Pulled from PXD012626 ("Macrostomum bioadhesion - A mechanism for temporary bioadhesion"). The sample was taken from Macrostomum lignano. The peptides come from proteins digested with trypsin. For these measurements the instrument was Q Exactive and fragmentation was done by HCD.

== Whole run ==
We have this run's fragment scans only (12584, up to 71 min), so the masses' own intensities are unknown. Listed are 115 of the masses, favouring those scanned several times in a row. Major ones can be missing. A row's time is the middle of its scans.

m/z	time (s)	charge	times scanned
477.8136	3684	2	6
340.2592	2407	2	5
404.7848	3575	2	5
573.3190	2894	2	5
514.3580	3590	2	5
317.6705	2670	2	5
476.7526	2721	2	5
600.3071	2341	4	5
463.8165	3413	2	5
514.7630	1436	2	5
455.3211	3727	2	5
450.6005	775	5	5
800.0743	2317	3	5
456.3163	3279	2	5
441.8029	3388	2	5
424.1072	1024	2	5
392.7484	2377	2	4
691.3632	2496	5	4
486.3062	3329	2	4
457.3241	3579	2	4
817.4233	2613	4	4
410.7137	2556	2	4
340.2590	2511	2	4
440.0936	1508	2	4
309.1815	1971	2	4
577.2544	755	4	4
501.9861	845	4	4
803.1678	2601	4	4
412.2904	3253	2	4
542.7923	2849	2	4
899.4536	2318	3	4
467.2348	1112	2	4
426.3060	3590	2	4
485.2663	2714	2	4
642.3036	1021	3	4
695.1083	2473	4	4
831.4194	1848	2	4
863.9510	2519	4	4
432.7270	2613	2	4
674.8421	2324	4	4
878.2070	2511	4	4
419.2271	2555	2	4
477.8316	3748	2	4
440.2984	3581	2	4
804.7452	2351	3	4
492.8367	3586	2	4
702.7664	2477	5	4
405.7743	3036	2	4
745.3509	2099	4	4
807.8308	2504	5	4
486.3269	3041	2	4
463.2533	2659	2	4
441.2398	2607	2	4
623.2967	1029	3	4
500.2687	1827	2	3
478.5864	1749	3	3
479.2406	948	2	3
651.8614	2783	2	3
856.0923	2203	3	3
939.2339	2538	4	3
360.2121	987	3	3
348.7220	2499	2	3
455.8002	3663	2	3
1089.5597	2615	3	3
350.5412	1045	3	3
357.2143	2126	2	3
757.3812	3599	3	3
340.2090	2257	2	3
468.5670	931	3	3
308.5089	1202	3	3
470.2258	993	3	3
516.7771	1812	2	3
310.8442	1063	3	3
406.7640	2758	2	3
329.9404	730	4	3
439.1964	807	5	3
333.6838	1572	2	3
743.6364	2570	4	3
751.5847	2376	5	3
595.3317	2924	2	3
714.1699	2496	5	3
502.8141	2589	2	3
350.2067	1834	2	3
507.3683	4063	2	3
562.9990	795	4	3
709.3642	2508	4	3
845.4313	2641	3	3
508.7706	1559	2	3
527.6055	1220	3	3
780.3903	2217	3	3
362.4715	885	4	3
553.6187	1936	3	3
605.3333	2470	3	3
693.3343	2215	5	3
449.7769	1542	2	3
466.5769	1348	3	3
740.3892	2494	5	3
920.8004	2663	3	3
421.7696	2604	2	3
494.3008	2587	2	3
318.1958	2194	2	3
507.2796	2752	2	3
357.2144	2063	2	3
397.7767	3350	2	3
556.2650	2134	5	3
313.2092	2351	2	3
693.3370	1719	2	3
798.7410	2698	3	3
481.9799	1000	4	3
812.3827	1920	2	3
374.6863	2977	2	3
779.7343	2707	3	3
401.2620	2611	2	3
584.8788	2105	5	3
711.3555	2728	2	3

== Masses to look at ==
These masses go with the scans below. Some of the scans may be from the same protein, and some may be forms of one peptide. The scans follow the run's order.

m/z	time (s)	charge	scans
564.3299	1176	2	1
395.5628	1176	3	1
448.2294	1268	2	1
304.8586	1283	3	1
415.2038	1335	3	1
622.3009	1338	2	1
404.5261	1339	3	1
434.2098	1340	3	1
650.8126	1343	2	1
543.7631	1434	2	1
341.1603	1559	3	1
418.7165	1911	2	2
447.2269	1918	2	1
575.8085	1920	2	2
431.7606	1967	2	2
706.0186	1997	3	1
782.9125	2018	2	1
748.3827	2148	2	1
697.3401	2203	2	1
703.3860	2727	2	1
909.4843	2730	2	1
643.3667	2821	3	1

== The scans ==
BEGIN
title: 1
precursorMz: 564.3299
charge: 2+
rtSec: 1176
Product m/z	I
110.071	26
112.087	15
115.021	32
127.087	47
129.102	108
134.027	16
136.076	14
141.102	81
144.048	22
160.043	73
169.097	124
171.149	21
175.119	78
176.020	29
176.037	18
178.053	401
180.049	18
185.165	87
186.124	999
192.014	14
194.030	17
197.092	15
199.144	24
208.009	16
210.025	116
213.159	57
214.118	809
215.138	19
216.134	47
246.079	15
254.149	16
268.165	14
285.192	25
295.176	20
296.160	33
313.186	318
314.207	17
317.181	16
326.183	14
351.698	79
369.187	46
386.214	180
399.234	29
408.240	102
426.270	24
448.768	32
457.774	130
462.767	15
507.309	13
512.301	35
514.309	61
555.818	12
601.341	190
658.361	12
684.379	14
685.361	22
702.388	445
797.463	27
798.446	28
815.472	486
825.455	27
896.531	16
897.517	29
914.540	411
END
Labelled peaks:
a_2 186.12
b_2 214.12
y_7 815.47
y_6 702.39
y_8 914.54
b_3 313.19
y_5 601.34
y_3 386.21
y_8++ 457.77
y_7++ 408.24
int(VL-CO) 185.17
y_6++ 351.70
y_1 175.12
y_4 514.31
int(VL) 213.16
int(SK) 216.13
y_3-NH3 369.19
b_3-NH3 296.16
y_8-H2O++ 448.77
y_8-NH3 897.52
y_7-H2O++ 399.23
y_7-NH3 798.45
y_7-H2O 797.46
a_3 285.19
int(VV) 199.14
b_4 426.27
y_6-NH3 685.36
int(VV-CO) 171.15
b_3-H2O 295.18
int(LT) 215.14
int(VLT) 314.21
y_8-H2O 896.53
int(TSK) 317.18
imm. R-NH3 112.09
b_2-NH3 197.09
y_6-H2O 684.38
y_9++ 507.31
parent-NH3++ 555.82
First choice: NVVLTSKPNR
Reliability: 0.99
From: Uncharacterized protein (BOX15_Mlig007489g2, A0A267ETH5)

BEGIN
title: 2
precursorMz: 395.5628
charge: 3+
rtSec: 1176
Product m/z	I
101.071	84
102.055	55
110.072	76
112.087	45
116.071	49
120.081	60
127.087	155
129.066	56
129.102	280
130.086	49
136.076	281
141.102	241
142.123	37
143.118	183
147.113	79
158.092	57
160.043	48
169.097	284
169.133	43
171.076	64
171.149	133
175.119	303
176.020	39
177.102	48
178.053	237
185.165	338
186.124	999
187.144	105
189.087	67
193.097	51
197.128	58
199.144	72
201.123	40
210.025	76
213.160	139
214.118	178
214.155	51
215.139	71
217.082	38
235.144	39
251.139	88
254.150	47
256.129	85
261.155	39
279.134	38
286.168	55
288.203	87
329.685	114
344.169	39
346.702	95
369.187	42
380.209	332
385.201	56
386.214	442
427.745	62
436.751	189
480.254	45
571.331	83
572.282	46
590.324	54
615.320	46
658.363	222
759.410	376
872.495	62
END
Relative to scan 1, the neutral mass is about 57.02 Da heavier. Recurring here: scan 1's b_2, y_1 and y_3. Moved by the same mass, divided by the ion's charge: that scan's y_4 to 571.33, y_5 to 658.36, y_6 to 759.41, y_6++ to 380.21, y_7 to 872.50.
Labelled peaks:
a_2 186.12
y_3 386.21
y_6 759.41
int(VL-CO) 185.17
y_6++ 380.21
y_1 175.12
y_5 658.36
y_7++ 436.75
b_2 214.12
int(VL) 213.16
int(VV-CO) 171.15
y_5++ 329.69
int(LT-CO) 187.14
y_4 571.33
int(VV) 199.14
int(LT) 215.14
int(TS) 189.09
int(TS-H2O) 171.08
y_7-H2O++ 427.75
y_7 872.50
int(LT-H2O) 197.13
y_1-NH3 158.09
y_4++ 286.17
imm. R-NH3 112.09
y_3-NH3 369.19
First choice: NVVLTSK(cam)PNR
Reliability: 0.90
From: Uncharacterized protein (BOX15_Mlig007489g2, A0A267ETH5)

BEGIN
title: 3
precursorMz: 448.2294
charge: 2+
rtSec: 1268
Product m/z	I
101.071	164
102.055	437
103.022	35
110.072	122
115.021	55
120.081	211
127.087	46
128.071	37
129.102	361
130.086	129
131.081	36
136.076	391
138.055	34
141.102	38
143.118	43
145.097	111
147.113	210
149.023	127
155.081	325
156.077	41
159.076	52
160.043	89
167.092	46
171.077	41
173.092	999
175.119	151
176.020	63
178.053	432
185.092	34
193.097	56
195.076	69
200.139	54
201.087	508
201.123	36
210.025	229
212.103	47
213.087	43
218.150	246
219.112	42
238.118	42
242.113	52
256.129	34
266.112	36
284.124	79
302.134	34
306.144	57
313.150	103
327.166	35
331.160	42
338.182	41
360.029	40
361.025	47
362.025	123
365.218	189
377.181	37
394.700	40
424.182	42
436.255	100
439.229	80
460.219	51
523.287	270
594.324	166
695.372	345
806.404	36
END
Labelled peaks:
a_2 173.09
b_2 201.09
imm. E 102.06
y_1-H2O 129.10
y_7 695.37
y_5 523.29
y_2 218.15
imm. F 120.08
y_1 147.11
y_3 365.22
y_6 594.32
y_1-NH3 130.09
y_4 436.26
b_3-H2O 284.12
int(SAF) 306.14
y_2-H2O 200.14
int(AS) 159.08
int(AF) 219.11
int(TASA) 331.16
int(ASAF) 377.18
int(AS-CO) 131.08
y_8-H2O 806.40
y_2-NH3 201.12
b_3 302.13
First choice: AETASAFAK
Reliability: 0.99
From: ANK_REP_REGION domain-containing protein (A0A1I8IA76)

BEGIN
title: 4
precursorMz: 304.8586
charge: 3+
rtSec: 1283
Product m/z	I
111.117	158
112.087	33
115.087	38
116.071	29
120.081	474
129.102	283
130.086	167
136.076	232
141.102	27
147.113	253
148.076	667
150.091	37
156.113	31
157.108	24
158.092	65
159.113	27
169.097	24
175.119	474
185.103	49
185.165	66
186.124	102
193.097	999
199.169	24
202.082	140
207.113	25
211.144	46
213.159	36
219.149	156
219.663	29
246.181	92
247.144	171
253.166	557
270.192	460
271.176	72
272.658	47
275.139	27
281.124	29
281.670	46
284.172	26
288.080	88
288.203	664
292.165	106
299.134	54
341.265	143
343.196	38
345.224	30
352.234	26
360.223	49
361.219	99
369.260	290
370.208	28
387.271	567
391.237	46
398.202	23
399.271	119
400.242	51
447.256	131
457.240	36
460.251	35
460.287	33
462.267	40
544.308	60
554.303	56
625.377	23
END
Labelled peaks:
b_2-NH3 253.17
b_2 270.19
b_3 369.26
y_1-H2O 129.10
y_1 147.11
y_1-NH3 130.09
a_3 341.27
y_4 447.26
y_2 246.18
y_5 544.31
int(PSN) 299.13
y_7++ 400.24
y_3 360.22
y_5++ 272.66
y_7-H2O++ 391.24
y_3-NH3 343.20
imm. R-NH3 112.09
int(PSN-H2O) 281.12
b_3-NH3 352.23
int(VPSN) 398.20
First choice: IRVPSNVK
Reliability: 0.99
From: Uncharacterized protein (BOX15_Mlig007489g2, A0A267ETH5)

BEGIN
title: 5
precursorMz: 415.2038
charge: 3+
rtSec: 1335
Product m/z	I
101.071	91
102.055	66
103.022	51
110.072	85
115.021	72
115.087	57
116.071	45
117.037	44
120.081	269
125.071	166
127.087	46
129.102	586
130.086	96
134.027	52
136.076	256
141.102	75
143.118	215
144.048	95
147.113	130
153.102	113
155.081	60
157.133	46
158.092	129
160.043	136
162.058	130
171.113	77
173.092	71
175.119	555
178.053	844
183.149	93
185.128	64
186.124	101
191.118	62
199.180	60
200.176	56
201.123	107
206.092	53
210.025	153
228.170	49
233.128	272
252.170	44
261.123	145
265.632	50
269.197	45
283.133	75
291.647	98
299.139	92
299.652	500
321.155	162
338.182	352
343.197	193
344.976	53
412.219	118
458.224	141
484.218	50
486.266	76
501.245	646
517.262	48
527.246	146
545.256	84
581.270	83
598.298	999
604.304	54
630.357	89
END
Labelled peaks:
y_4 598.30
y_3 501.25
y_1 175.12
y_4++ 299.65
y_2 338.18
int(PY-CO) 233.13
imm. Y 136.08
b_3 343.20
y_2-NH3 321.16
b_5-H2O 527.25
int(PY) 261.12
b_4 458.22
y_1-NH3 158.09
b_5 545.26
y_4-NH3 581.27
a_2 200.18
y_3-NH3 484.22
b_2 228.17
a_5 517.26
First choice: KVDDSTPYYR
Reliability: 0.99
From: ANK_REP_REGION domain-containing protein (A0A1I8IA76)

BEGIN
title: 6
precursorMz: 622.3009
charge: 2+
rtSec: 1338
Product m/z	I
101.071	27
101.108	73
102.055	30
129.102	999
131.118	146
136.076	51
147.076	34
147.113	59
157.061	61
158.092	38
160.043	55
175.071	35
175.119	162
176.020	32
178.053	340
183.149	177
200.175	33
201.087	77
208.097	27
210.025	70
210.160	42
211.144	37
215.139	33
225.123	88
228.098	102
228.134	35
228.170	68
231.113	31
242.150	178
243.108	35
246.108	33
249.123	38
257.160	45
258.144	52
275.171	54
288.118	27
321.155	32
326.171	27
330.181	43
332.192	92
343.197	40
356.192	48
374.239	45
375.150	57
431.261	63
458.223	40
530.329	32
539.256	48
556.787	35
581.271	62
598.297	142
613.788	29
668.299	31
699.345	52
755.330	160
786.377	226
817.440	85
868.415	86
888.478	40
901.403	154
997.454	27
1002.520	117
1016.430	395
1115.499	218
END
The same neutral mass as scan 5, in a different charge state and at about the same time. Shared peaks include scan 5's b_2, b_3, b_4, y_1 and y_4.
Labelled peaks:
y_8 1016.43
y_6 786.38
y_9 1115.50
y_1 175.12
y_7 901.40
y_4 598.30
a_1 101.11
b_2 228.17
y_4-NH3 581.27
y_5 699.35
imm. Y 136.08
b_2-H2O 210.16
b_4 458.22
b_3 343.20
y_1-NH3 158.09
b_2-NH3 211.14
a_2 200.18
y_2-NH3 321.16
parent-NH3++ 613.79
b_3-NH3 326.17
First choice: KVDDSTPYYR
Reliability: 0.99
From: ANK_REP_REGION domain-containing protein (A0A1I8IA76)
Likely also present: IQNAGTEVVNAK (2+, m/z 622.34): y_1 147.11, b_2 242.15, y_3 332.19, b_3 356.19, y_4 431.26, y_5 530.33, y_8 817.44, y_9 888.48, y_10 1002.52

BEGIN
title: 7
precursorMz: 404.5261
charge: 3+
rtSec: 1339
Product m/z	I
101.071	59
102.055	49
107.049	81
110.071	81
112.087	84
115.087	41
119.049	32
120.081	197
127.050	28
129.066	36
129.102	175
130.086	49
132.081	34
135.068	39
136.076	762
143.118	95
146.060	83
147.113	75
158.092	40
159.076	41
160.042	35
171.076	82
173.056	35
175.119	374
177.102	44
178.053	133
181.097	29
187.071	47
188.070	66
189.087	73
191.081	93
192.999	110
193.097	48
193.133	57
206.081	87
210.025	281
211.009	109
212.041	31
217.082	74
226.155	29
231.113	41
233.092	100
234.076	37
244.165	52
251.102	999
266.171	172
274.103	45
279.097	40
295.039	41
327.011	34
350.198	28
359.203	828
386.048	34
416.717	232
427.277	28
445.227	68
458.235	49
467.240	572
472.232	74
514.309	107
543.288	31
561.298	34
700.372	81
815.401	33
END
Labelled peaks:
a_2 251.10
y_6++ 359.20
imm. Y 136.08
y_8++ 467.24
y_1 175.12
y_7++ 416.72
y_4++ 266.17
y_4-NH3 514.31
imm. R-NH3 112.09
y_6-NH3 700.37
int(TD) 217.08
int(TD-CO) 189.09
y_8-H2O++ 458.24
imm. E 102.06
int(GE) 187.07
int(TDG) 274.10
int(GE-CO) 159.08
b_2 279.10
y_1-NH3 158.09
int(DG) 173.06
y_7-NH3 815.40
y_3-NH3 427.28
y_6-H2O++ 350.20
First choice: DYTDGESLRR
Reliability: 0.99
From: Uncharacterized protein (BOX15_Mlig007489g2, A0A267ETH5)

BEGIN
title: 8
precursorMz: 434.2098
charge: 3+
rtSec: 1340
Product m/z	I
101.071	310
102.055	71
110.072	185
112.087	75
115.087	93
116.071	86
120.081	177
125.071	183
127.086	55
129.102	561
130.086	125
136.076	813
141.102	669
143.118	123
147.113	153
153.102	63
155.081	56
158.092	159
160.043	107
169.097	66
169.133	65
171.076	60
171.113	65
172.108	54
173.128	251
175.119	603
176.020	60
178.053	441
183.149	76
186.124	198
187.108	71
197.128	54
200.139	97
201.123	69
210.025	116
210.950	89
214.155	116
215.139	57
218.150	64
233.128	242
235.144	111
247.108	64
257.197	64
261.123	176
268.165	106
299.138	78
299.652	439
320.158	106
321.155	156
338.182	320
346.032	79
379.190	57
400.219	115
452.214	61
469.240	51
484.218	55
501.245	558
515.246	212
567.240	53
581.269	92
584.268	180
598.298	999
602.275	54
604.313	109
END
Against scan 5, this peptide measures about 57.02 Da heavier. The peaks in common include that scan's y_1, y_2, y_3, y_4 and y_4++. Moved by the same mass: that scan's b_3 to 400.22, b_4 to 515.25, b_5 to 602.28.
Labelled peaks:
y_4 598.30
imm. Y 136.08
y_1 175.12
y_3 501.25
y_4++ 299.65
y_2 338.18
int(PY-CO) 233.13
b_4 515.25
b_1 186.12
b_5-H2O 584.27
int(PY) 261.12
y_1-NH3 158.09
y_2-NH3 321.16
b_3 400.22
b_2-NH3 268.17
y_4-NH3 581.27
imm. R-NH3 112.09
a_2 257.20
y_3-NH3 484.22
b_5 602.28
First choice: (cam)-KVDDSTPYYR
Reliability: 0.85
From: ANK_REP_REGION domain-containing protein (A0A1I8IA76)

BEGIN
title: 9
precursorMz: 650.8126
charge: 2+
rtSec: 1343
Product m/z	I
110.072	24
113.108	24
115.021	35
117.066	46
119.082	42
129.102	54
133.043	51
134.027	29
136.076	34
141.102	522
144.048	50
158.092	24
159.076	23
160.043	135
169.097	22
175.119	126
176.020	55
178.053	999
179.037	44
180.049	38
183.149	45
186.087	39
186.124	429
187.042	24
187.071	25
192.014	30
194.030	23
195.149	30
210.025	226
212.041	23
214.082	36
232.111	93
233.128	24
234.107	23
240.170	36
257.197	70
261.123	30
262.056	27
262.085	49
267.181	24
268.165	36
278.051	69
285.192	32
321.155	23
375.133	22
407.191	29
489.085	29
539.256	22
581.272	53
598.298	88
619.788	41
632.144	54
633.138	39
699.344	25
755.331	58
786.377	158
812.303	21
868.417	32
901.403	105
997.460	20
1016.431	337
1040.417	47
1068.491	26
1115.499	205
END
Same neutral mass as scan 8, at another charge and at about the same time. Shared peaks include that scan's b_1, y_1 and y_4.
Labelled peaks:
b_1 186.12
y_8 1016.43
y_9 1115.50
y_6 786.38
y_1 175.12
y_7 901.40
y_4 598.30
a_2 257.20
y_4-NH3 581.27
b_2-NH3 268.17
imm. Y 136.08
b_2 285.19
y_5 699.34
b_2-H2O 267.18
y_1-NH3 158.09
y_2-NH3 321.16
First choice: (cam)-KVDDSTPYYR
Reliability: 0.55
Close rivals: K(cam)VDDSTPYYR, probability 0.35
The site of the modification is ambiguous.
From: ANK_REP_REGION domain-containing protein (A0A1I8IA76)

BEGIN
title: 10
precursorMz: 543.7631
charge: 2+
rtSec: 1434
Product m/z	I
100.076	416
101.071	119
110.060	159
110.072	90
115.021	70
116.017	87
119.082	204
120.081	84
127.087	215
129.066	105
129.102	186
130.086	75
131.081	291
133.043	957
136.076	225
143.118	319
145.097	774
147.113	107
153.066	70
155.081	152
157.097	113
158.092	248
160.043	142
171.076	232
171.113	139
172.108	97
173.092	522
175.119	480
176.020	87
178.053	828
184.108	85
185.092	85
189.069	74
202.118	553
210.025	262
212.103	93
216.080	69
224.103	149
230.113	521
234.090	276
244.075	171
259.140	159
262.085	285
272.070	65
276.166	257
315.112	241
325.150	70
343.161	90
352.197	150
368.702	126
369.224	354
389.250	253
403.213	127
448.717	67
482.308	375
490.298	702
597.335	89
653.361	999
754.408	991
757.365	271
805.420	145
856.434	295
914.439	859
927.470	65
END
Labelled peaks:
y_5 653.36
y_6 754.41
imm. C(cam) 133.04
y_7 914.44
a_2 145.10
y_4 490.30
b_2 173.09
y_1 175.12
int(TC(cam)) 262.09
int(TC(cam)-CO) 234.09
y_2 276.17
y_3 389.25
y_1-NH3 158.09
b_3-H2O 315.11
imm. Y 136.08
int(TC(cam)-H2O) 244.08
y_2-NH3 259.14
b_2-H2O 155.08
y_6-H2O++ 368.70
y_7-H2O++ 448.72
First choice: ATC(cam)TYTITR
Reliability: 0.99
From: Uncharacterized protein (BOX15_Mlig007489g2, A0A267ETH5)

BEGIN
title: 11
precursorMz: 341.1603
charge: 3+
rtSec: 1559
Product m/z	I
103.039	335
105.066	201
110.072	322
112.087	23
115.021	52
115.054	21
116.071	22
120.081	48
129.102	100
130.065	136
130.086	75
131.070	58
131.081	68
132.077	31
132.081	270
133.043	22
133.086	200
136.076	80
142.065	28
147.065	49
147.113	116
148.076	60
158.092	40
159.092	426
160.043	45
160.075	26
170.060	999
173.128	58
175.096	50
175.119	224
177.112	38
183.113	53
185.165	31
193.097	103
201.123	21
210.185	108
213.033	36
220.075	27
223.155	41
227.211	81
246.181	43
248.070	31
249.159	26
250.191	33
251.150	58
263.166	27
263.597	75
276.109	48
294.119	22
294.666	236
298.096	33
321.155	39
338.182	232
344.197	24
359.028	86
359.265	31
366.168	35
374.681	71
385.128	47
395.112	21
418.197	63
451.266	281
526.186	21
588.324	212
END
Labelled peaks:
imm. W 159.09
imm. H 110.07
y_3 451.27
y_4++ 294.67
y_2 338.18
y_1 175.12
y_4 588.32
imm. Y 136.08
y_5++ 374.68
y_6++ 418.20
int(SC(cam)H) 385.13
y_1-NH3 158.09
y_2-NH3 321.16
y_5-NH3++ 366.17
imm. R-NH3 112.09
imm. C(cam) 133.04
First choice: WSC(cam)HLYR
Reliability: 0.99
From: Uncharacterized protein (BOX15_Mlig007489g2, A0A267ETH5)

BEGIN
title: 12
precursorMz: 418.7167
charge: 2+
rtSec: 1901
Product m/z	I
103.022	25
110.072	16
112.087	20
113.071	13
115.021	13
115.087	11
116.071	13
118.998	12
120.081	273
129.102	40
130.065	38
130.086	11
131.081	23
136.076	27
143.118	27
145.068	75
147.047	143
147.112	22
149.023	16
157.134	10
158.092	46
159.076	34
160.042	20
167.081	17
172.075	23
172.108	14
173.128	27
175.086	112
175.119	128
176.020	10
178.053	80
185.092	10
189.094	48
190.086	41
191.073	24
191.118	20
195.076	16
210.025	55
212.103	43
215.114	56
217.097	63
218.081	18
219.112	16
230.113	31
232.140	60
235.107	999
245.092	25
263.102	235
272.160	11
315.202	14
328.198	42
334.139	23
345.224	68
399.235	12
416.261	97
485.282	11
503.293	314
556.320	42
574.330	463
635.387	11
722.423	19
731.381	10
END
Labelled peaks:
a_2 235.11
y_6 574.33
y_5 503.29
imm. F 120.08
b_2 263.10
y_1 175.12
y_4 416.26
y_3 345.22
y_2 232.14
y_2-NH3 215.11
y_1-NH3 158.09
int(ASA-H2O) 212.10
y_6-H2O 556.32
y_3-NH3 328.20
int(AS) 159.08
int(ASA) 230.11
b_2-H2O 245.09
int(AS-CO) 131.08
b_3 334.14
int(FA-CO) 191.12
imm. R-NH3 112.09
int(FA) 219.11
y_4-NH3 399.24
int(SAL) 272.16
y_5-H2O 485.28
First choice: DFASALGR
Reliability: 0.99
From: ANK_REP_REGION domain-containing protein (A0A1I8IA76)

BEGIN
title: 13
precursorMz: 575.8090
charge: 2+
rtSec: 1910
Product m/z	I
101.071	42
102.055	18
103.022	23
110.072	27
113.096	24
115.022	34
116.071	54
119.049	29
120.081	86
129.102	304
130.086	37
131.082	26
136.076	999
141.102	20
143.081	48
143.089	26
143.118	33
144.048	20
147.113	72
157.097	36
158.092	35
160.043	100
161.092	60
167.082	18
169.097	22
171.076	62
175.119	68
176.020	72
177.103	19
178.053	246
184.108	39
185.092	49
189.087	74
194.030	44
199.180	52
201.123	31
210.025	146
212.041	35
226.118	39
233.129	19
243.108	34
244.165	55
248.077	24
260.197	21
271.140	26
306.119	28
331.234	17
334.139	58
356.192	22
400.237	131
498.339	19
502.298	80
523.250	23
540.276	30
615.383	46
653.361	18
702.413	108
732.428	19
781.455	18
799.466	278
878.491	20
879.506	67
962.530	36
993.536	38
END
Labelled peaks:
imm. Y 136.08
y_1-H2O 129.10
y_8 799.47
y_8++ 400.24
y_7 702.41
y_5 502.30
b_2 189.09
y_1 147.11
b_2-H2O 171.08
a_2 161.09
b_3-H2O 334.14
int(PS) 185.09
y_6 615.38
y_1-NH3 130.09
int(PS-CO) 157.10
y_9 962.53
int(GNA) 243.11
int(SI) 201.12
int(PSIGNA) 540.28
int(IGNA) 356.19
y_2 260.20
int(PS-H2O) 167.08
y_8-H2O 781.46
y_3 331.23
First choice: STYPSIGNALK
Reliability: 0.99
From: Uncharacterized protein (BOX15_Mlig007489g2, A0A267ETH5)

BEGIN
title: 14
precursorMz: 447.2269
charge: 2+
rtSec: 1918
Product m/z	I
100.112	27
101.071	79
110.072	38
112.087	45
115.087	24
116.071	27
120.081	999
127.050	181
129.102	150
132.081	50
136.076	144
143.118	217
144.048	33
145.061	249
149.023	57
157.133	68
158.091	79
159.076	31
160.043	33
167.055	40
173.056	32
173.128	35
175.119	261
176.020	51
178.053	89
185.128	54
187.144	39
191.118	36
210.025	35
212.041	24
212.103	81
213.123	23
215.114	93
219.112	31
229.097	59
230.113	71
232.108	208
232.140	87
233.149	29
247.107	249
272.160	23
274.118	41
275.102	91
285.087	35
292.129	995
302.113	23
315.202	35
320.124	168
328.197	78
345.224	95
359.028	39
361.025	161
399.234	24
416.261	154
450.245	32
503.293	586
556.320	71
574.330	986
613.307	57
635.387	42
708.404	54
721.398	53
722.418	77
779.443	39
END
Compared with scan 12, this peptide measures about 57.02 Da heavier. Shared peaks include scan 12's y_1, y_2, y_3, y_4, y_5 and y_6. Shifted by that mass: that scan's b_2 to 320.12.
Labelled peaks:
imm. F 120.08
a_2 292.13
y_6 574.33
y_5 503.29
y_1 175.12
a_1 145.06
b_2 320.12
y_4 416.26
y_3 345.22
y_2-NH3 215.11
y_2 232.14
int(ASA-H2O) 212.10
y_1-NH3 158.09
y_3-NH3 328.20
y_6-H2O 556.32
int(ASA) 230.11
int(AL-CO) 157.13
int(AL) 185.13
y_7 721.40
imm. R-NH3 112.09
int(FA-CO) 191.12
b_1 173.06
int(FA) 219.11
int(AS) 159.08
y_4-NH3 399.23
b_2-H2O 302.11
int(SAL) 272.16
First choice: (cam)-DFASALGR
Reliability: 0.80
Close rivals: D(cam)FASALGR, probability 0.10
The site of the modification is ambiguous.
From: ANK_REP_REGION domain-containing protein (A0A1I8IA76)

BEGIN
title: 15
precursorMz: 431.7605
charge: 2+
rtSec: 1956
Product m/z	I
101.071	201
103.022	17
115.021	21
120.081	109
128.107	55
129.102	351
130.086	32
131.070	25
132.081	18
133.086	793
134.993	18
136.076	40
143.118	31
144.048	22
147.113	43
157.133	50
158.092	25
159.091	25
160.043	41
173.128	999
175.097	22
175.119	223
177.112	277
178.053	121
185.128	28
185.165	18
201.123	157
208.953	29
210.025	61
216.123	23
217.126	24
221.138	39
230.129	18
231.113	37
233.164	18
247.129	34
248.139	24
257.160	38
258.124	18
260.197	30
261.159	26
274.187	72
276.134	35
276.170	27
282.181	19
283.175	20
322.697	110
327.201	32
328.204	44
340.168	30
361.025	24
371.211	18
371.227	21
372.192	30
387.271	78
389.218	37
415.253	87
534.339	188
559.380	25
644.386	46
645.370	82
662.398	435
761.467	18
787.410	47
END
Labelled peaks:
a_2 173.13
y_5 662.40
y_1 175.12
imm. Q 101.07
y_4 534.34
b_2 201.12
imm. F 120.08
y_5-NH3 645.37
y_3 387.27
y_2 274.19
y_2-NH3 257.16
int(QFL) 389.22
int(QF) 276.13
int(FL) 261.16
y_1-NH3 158.09
int(QF-CO) 248.14
y_6 761.47
int(FL-CO) 233.16
First choice: TVQFLVR
Reliability: 0.99
From: ANK_REP_REGION domain-containing protein (A0A1I8IA76)

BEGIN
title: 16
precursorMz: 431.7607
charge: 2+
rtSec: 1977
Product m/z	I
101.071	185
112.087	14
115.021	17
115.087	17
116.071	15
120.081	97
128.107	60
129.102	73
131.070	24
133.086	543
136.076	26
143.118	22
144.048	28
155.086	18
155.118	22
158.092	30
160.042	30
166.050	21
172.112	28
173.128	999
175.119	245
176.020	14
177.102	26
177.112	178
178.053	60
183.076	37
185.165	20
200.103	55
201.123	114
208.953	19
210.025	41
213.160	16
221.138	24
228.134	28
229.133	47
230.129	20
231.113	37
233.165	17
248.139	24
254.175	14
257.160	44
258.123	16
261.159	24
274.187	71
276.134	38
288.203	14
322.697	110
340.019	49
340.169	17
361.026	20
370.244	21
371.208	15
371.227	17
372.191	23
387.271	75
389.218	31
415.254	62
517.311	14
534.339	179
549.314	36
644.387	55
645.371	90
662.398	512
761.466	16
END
The same precursor as scan 15 and at about the same time. The peaks in common include that scan's b_2, y_1, y_2, y_3, y_4, y_5 and y_6.
Labelled peaks:
a_2 173.13
y_5 662.40
y_1 175.12
imm. Q 101.07
y_4 534.34
b_2 201.12
imm. F 120.08
y_5-NH3 645.37
y_3 387.27
y_2 274.19
y_2-NH3 257.16
int(QF) 276.13
int(QFL) 389.22
y_1-NH3 158.09
int(VQ) 228.13
int(QF-CO) 248.14
int(FL) 261.16
y_3-NH3 370.24
int(LV-CO) 185.17
int(FL-CO) 233.17
y_6 761.47
int(LV) 213.16
imm. R-NH3 112.09
y_4-NH3 517.31
First choice: TVQFLVR
Reliability: 0.99
From: ANK_REP_REGION domain-containing protein (A0A1I8IA76)

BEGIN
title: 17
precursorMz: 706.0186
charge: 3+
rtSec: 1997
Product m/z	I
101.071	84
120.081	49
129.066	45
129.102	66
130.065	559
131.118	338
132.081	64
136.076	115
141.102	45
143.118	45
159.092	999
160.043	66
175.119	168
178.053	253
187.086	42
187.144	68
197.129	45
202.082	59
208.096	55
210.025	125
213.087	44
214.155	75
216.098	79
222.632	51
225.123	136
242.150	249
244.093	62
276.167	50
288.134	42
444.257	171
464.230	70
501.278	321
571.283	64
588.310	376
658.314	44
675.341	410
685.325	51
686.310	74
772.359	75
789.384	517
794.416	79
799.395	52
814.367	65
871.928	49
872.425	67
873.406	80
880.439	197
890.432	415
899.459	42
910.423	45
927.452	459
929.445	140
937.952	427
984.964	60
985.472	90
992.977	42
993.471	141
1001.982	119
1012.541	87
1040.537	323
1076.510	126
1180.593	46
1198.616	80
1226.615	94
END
Labelled peaks:
imm. W 159.09
y_8 789.38
b_8 927.45
y_17++ 937.95
y_9 890.43
y_7 675.34
y_6 588.31
b_9 1040.54
y_5 501.28
b_2 242.15
y_16++ 880.44
y_4 444.26
y_1 175.12
y_18-NH3++ 993.47
y_17-NH3++ 929.45
b_2-NH3 225.12
y_10 1076.51
y_18++ 1001.98
b_10 1226.62
a_9 1012.54
imm. Q 101.07
y_9-NH3 873.41
a_10 1198.62
y_14++ 794.42
int(TN) 216.10
y_8-NH3 772.36
a_2 214.16
b_8++ 464.23
y_9-H2O 872.43
y_6-NH3 571.28
int(QD) 244.09
int(NS) 202.08
b_6 685.33
y_4++ 222.63
y_2 276.17
y_16-NH3++ 871.93
b_8-NH3 910.42
y_7-NH3 658.31
y_18-H2O++ 992.98
a_8 899.46
int(WT) 288.13
First choice: IQDGDRIEIWTNSSGPATR
Reliability: 0.99
From: ANK_REP_REGION domain-containing protein (A0A1I8IA76)

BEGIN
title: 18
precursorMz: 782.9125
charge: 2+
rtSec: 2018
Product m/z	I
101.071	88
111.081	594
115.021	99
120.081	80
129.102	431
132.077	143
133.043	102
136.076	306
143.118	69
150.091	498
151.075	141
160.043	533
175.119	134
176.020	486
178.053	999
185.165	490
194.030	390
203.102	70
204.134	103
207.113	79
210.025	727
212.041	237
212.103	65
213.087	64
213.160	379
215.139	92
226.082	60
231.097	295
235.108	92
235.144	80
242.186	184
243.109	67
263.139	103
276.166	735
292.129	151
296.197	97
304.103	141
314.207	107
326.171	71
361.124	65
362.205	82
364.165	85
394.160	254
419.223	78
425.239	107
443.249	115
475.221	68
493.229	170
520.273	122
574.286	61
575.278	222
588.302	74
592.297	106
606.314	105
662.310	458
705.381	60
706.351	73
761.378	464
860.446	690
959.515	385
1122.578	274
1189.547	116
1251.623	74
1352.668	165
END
Labelled peaks:
y_2 276.17
y_8 860.45
a_2 185.17
y_7 761.38
y_6 662.31
y_9 959.52
b_2 213.16
imm. Y 136.08
y_10 1122.58
int(TEY) 394.16
y_5 575.28
int(TEYV) 493.23
y_12 1352.67
y_1 175.12
b_4 443.25
b_4-H2O 425.24
b_3 314.21
b_5 606.31
b_3-H2O 296.20
int(YVV) 362.21
y_11 1251.62
b_5-H2O 588.30
b_6 705.38
First choice: VITEYVVVSPSDTR
Reliability: 0.99
From: Uncharacterized protein (BOX15_Mlig007489g2, A0A267ETH5)

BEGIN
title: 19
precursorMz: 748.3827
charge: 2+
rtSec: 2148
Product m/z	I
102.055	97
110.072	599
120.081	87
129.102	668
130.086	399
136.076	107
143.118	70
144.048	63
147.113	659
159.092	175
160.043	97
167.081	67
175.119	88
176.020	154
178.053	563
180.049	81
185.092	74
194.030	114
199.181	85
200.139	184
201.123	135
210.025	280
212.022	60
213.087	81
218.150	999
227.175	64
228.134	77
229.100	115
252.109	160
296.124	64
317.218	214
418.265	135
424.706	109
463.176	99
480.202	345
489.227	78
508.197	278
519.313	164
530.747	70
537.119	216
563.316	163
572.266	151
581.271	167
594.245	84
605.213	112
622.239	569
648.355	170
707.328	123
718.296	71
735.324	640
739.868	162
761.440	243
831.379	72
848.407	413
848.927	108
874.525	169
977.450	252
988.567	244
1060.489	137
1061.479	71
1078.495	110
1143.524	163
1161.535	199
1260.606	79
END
Labelled peaks:
y_2 218.15
y_1-H2O 129.10
y_1 147.11
b_6 735.32
imm. H 110.07
b_5 622.24
b_7 848.41
y_1-NH3 130.09
a_4 480.20
b_4 508.20
b_8 977.45
y_9 988.57
y_7 761.44
y_3 317.22
b_10-H2O 1161.54
y_2-H2O 200.14
y_6 648.36
y_8 874.53
b_10-H2O++ 581.27
y_5 519.31
y_10++ 563.32
parent-NH3++ 739.87
int(NH) 252.11
b_9-H2O 1060.49
y_2-NH3 201.12
y_4 418.27
a_6 707.33
a_2 229.10
b_5-NH3 605.21
b_9 1078.50
b_7++ 424.71
imm. E 102.06
int(II-CO) 199.18
a_5 594.25
b_11-H2O 1260.61
b_8++ 489.23
int(IN) 228.13
b_7-NH3 831.38
b_6-NH3 718.30
b_9-NH3 1061.48
b_9-H2O++ 530.75
int(II) 227.18
First choice: C(pyrocam)INHNIIETTVAK
Reliability: 0.70
From: Uncharacterized protein (BOX15_Mlig007489g2, A0A267ETH5), if the peptide is right

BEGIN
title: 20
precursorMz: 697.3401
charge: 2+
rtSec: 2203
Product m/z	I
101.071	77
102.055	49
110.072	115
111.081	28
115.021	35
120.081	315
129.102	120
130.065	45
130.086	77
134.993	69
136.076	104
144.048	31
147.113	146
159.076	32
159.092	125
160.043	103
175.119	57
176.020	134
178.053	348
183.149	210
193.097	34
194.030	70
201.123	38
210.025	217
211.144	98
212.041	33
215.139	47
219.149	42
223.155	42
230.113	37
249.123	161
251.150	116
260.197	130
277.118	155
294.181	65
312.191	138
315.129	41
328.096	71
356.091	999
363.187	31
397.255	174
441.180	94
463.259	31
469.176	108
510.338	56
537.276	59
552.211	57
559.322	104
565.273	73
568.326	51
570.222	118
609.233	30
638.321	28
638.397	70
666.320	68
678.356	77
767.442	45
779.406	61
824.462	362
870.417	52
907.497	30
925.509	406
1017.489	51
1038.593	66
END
Labelled peaks:
b_3 356.09
y_8 925.51
y_7 824.46
int(PL-CO) 183.15
y_3 397.26
y_1 147.11
int(PLT) 312.19
y_2 260.20
y_1-H2O 129.10
b_5 570.22
int(LH) 251.15
imm. H 110.07
b_4 469.18
y_10-H2O++ 559.32
int(PL) 211.14
a_4 441.18
imm. Q 101.07
y_1-NH3 130.09
a_3 328.10
y_5 638.40
y_9 1038.59
int(PLT-H2O) 294.18
b_5-H2O 552.21
y_4 510.34
y_10++ 568.33
imm. E 102.06
int(LT) 215.14
y_6 767.44
int(LH-CO) 223.16
int(GEQ) 315.13
int(TG) 159.08
y_8++ 463.26
b_6-H2O 609.23
y_8-H2O 907.50
First choice: C(pyrocam)DPLTGEQLHLK
Reliability: 0.75
From: Uncharacterized protein (BOX15_Mlig007489g2, A0A267ETH5), if the peptide is right

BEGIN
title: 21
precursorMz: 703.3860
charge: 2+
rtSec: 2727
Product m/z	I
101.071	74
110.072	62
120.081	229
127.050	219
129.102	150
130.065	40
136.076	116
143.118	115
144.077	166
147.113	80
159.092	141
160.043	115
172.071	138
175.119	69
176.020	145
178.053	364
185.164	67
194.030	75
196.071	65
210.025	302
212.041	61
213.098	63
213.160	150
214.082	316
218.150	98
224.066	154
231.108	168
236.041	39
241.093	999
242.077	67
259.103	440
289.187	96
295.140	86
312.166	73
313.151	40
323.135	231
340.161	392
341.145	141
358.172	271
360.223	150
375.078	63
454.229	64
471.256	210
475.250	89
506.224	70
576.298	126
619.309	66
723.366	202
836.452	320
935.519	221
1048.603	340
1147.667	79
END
Labelled peaks: none made
First choice: no peptide assigned

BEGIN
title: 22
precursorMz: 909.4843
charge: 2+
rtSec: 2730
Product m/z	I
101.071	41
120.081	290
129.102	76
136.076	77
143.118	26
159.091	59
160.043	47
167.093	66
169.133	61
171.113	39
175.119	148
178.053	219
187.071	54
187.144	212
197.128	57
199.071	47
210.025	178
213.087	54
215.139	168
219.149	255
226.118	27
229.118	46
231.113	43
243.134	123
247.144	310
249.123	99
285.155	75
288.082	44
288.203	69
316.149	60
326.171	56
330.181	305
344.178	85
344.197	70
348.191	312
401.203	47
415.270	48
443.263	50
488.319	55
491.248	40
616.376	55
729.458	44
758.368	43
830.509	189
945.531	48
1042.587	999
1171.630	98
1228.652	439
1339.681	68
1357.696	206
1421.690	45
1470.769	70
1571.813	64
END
Labelled peaks:
y_9 1042.59
y_11 1228.65
b_3 348.19
b_2 247.14
b_3-H2O 330.18
imm. F 120.08
a_2 219.15
int(TL-CO) 187.14
y_12 1357.70
y_7 830.51
int(TL) 215.14
y_1 175.12
int(LE) 243.13
int(FT) 249.12
y_10 1171.63
int(TLE) 344.18
y_13 1470.77
y_2 288.20
y_12-H2O 1339.68
y_14 1571.81
int(TL-H2O) 197.13
int(TLE-H2O) 326.17
y_5 616.38
y_4 488.32
int(EG) 187.07
int(PD) 213.09
b_4-H2O 443.26
y_8 945.53
int(TLEG) 401.20
y_6 729.46
b_7-H2O 758.37
int(FT-H2O) 231.11
imm. Q 101.07
int(FTLE) 491.25
First choice: VFTLEGEPDTLQSILR
Reliability: 0.99
From: K Homology domain-containing protein (BOX15_Mlig033523g1, A0A267GC81)

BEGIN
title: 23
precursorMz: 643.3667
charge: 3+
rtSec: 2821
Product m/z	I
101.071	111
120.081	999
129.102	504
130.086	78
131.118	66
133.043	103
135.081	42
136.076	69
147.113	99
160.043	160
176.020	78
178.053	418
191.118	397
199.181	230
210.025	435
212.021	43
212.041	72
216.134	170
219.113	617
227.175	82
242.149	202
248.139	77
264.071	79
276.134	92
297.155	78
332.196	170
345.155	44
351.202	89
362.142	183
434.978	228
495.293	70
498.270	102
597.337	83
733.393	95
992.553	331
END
Labelled peaks:
imm. F 120.08
b_2 219.11
y_1-H2O 129.10
a_2 191.12
y_9 992.55
int(LI-CO) 199.18
int(IQ) 242.15
b_3 332.20
int(SK) 216.13
imm. Q 101.07
y_4 498.27
y_1 147.11
y_13-NH3++ 733.39
int(QF) 276.13
y_3 351.20
y_5 597.34
int(LI) 227.18
int(PAQ) 297.16
y_1-NH3 130.09
int(QF-CO) 248.14
int(PAQVV) 495.29
First choice: FALIQFSKPAQVVFGFK isolated at M+1
Reliability: 0.90
From: Uncharacterized protein (BOX15_Mlig007489g2, A0A267ETH5)

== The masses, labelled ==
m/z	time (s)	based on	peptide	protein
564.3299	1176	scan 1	NVVLTSKPNR	Uncharacterized protein (A0A267ETH5)
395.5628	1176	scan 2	NVVLTSK(cam)PNR	Uncharacterized protein (A0A267ETH5)
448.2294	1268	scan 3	AETASAFAK	ANK_REP_REGION domain-containing protein (A0A1I8IA76)
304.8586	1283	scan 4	IRVPSNVK	Uncharacterized protein (A0A267ETH5)
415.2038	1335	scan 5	KVDDSTPYYR	ANK_REP_REGION domain-containing protein (A0A1I8IA76)
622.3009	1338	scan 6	KVDDSTPYYR	ANK_REP_REGION domain-containing protein (A0A1I8IA76)
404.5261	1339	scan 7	DYTDGESLRR	Uncharacterized protein (A0A267ETH5)
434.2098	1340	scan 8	(cam)-KVDDSTPYYR	ANK_REP_REGION domain-containing protein (A0A1I8IA76)
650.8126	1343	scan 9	(cam)-KVDDSTPYYR (site uncertain)	ANK_REP_REGION domain-containing protein (A0A1I8IA76)
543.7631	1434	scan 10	ATC(cam)TYTITR	Uncharacterized protein (A0A267ETH5)
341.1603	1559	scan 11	WSC(cam)HLYR	Uncharacterized protein (A0A267ETH5)
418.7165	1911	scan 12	DFASALGR	ANK_REP_REGION domain-containing protein (A0A1I8IA76)
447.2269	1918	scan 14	(cam)-DFASALGR (site uncertain)	ANK_REP_REGION domain-containing protein (A0A1I8IA76)
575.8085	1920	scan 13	STYPSIGNALK	Uncharacterized protein (A0A267ETH5)
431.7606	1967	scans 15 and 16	TVQFLVR	ANK_REP_REGION domain-containing protein (A0A1I8IA76)
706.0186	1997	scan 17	IQDGDRIEIWTNSSGPATR	ANK_REP_REGION domain-containing protein (A0A1I8IA76)
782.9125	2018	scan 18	VITEYVVVSPSDTR	Uncharacterized protein (A0A267ETH5)
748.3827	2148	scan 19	C(pyrocam)INHNIIETTVAK (uncertain)	Uncharacterized protein (A0A267ETH5), if the peptide is right
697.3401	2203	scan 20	C(pyrocam)DPLTGEQLHLK (uncertain)	Uncharacterized protein (A0A267ETH5), if the peptide is right
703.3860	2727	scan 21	unassigned	-
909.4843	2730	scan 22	VFTLEGEPDTLQSILR	K Homology domain-containing protein (A0A267GC81)
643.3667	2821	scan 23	FALIQFSKPAQVVFGFK isolated at M+1	Uncharacterized protein (A0A267ETH5)

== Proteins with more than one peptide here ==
- Scans 1, 2, 4, 7, 10, 11, 13, 18 and 23: 8 peptides of Uncharacterized protein (BOX15_Mlig007489g2, A0A267ETH5). These scans cover residues 702-708, 1608-1626, 2954-2994, 3005-3015 and 3534-3541 of its 4021 residues. Scans 19 and 20 may belong here too.
- Scans 3, 5, 6, 8, 9, 12, 14, 15, 16 and 17: 5 peptides of ANK_REP_REGION domain-containing protein (A0A1I8IA76). These scans cover residues 63-79, 100-107 and 134-161 of its 2489 residues.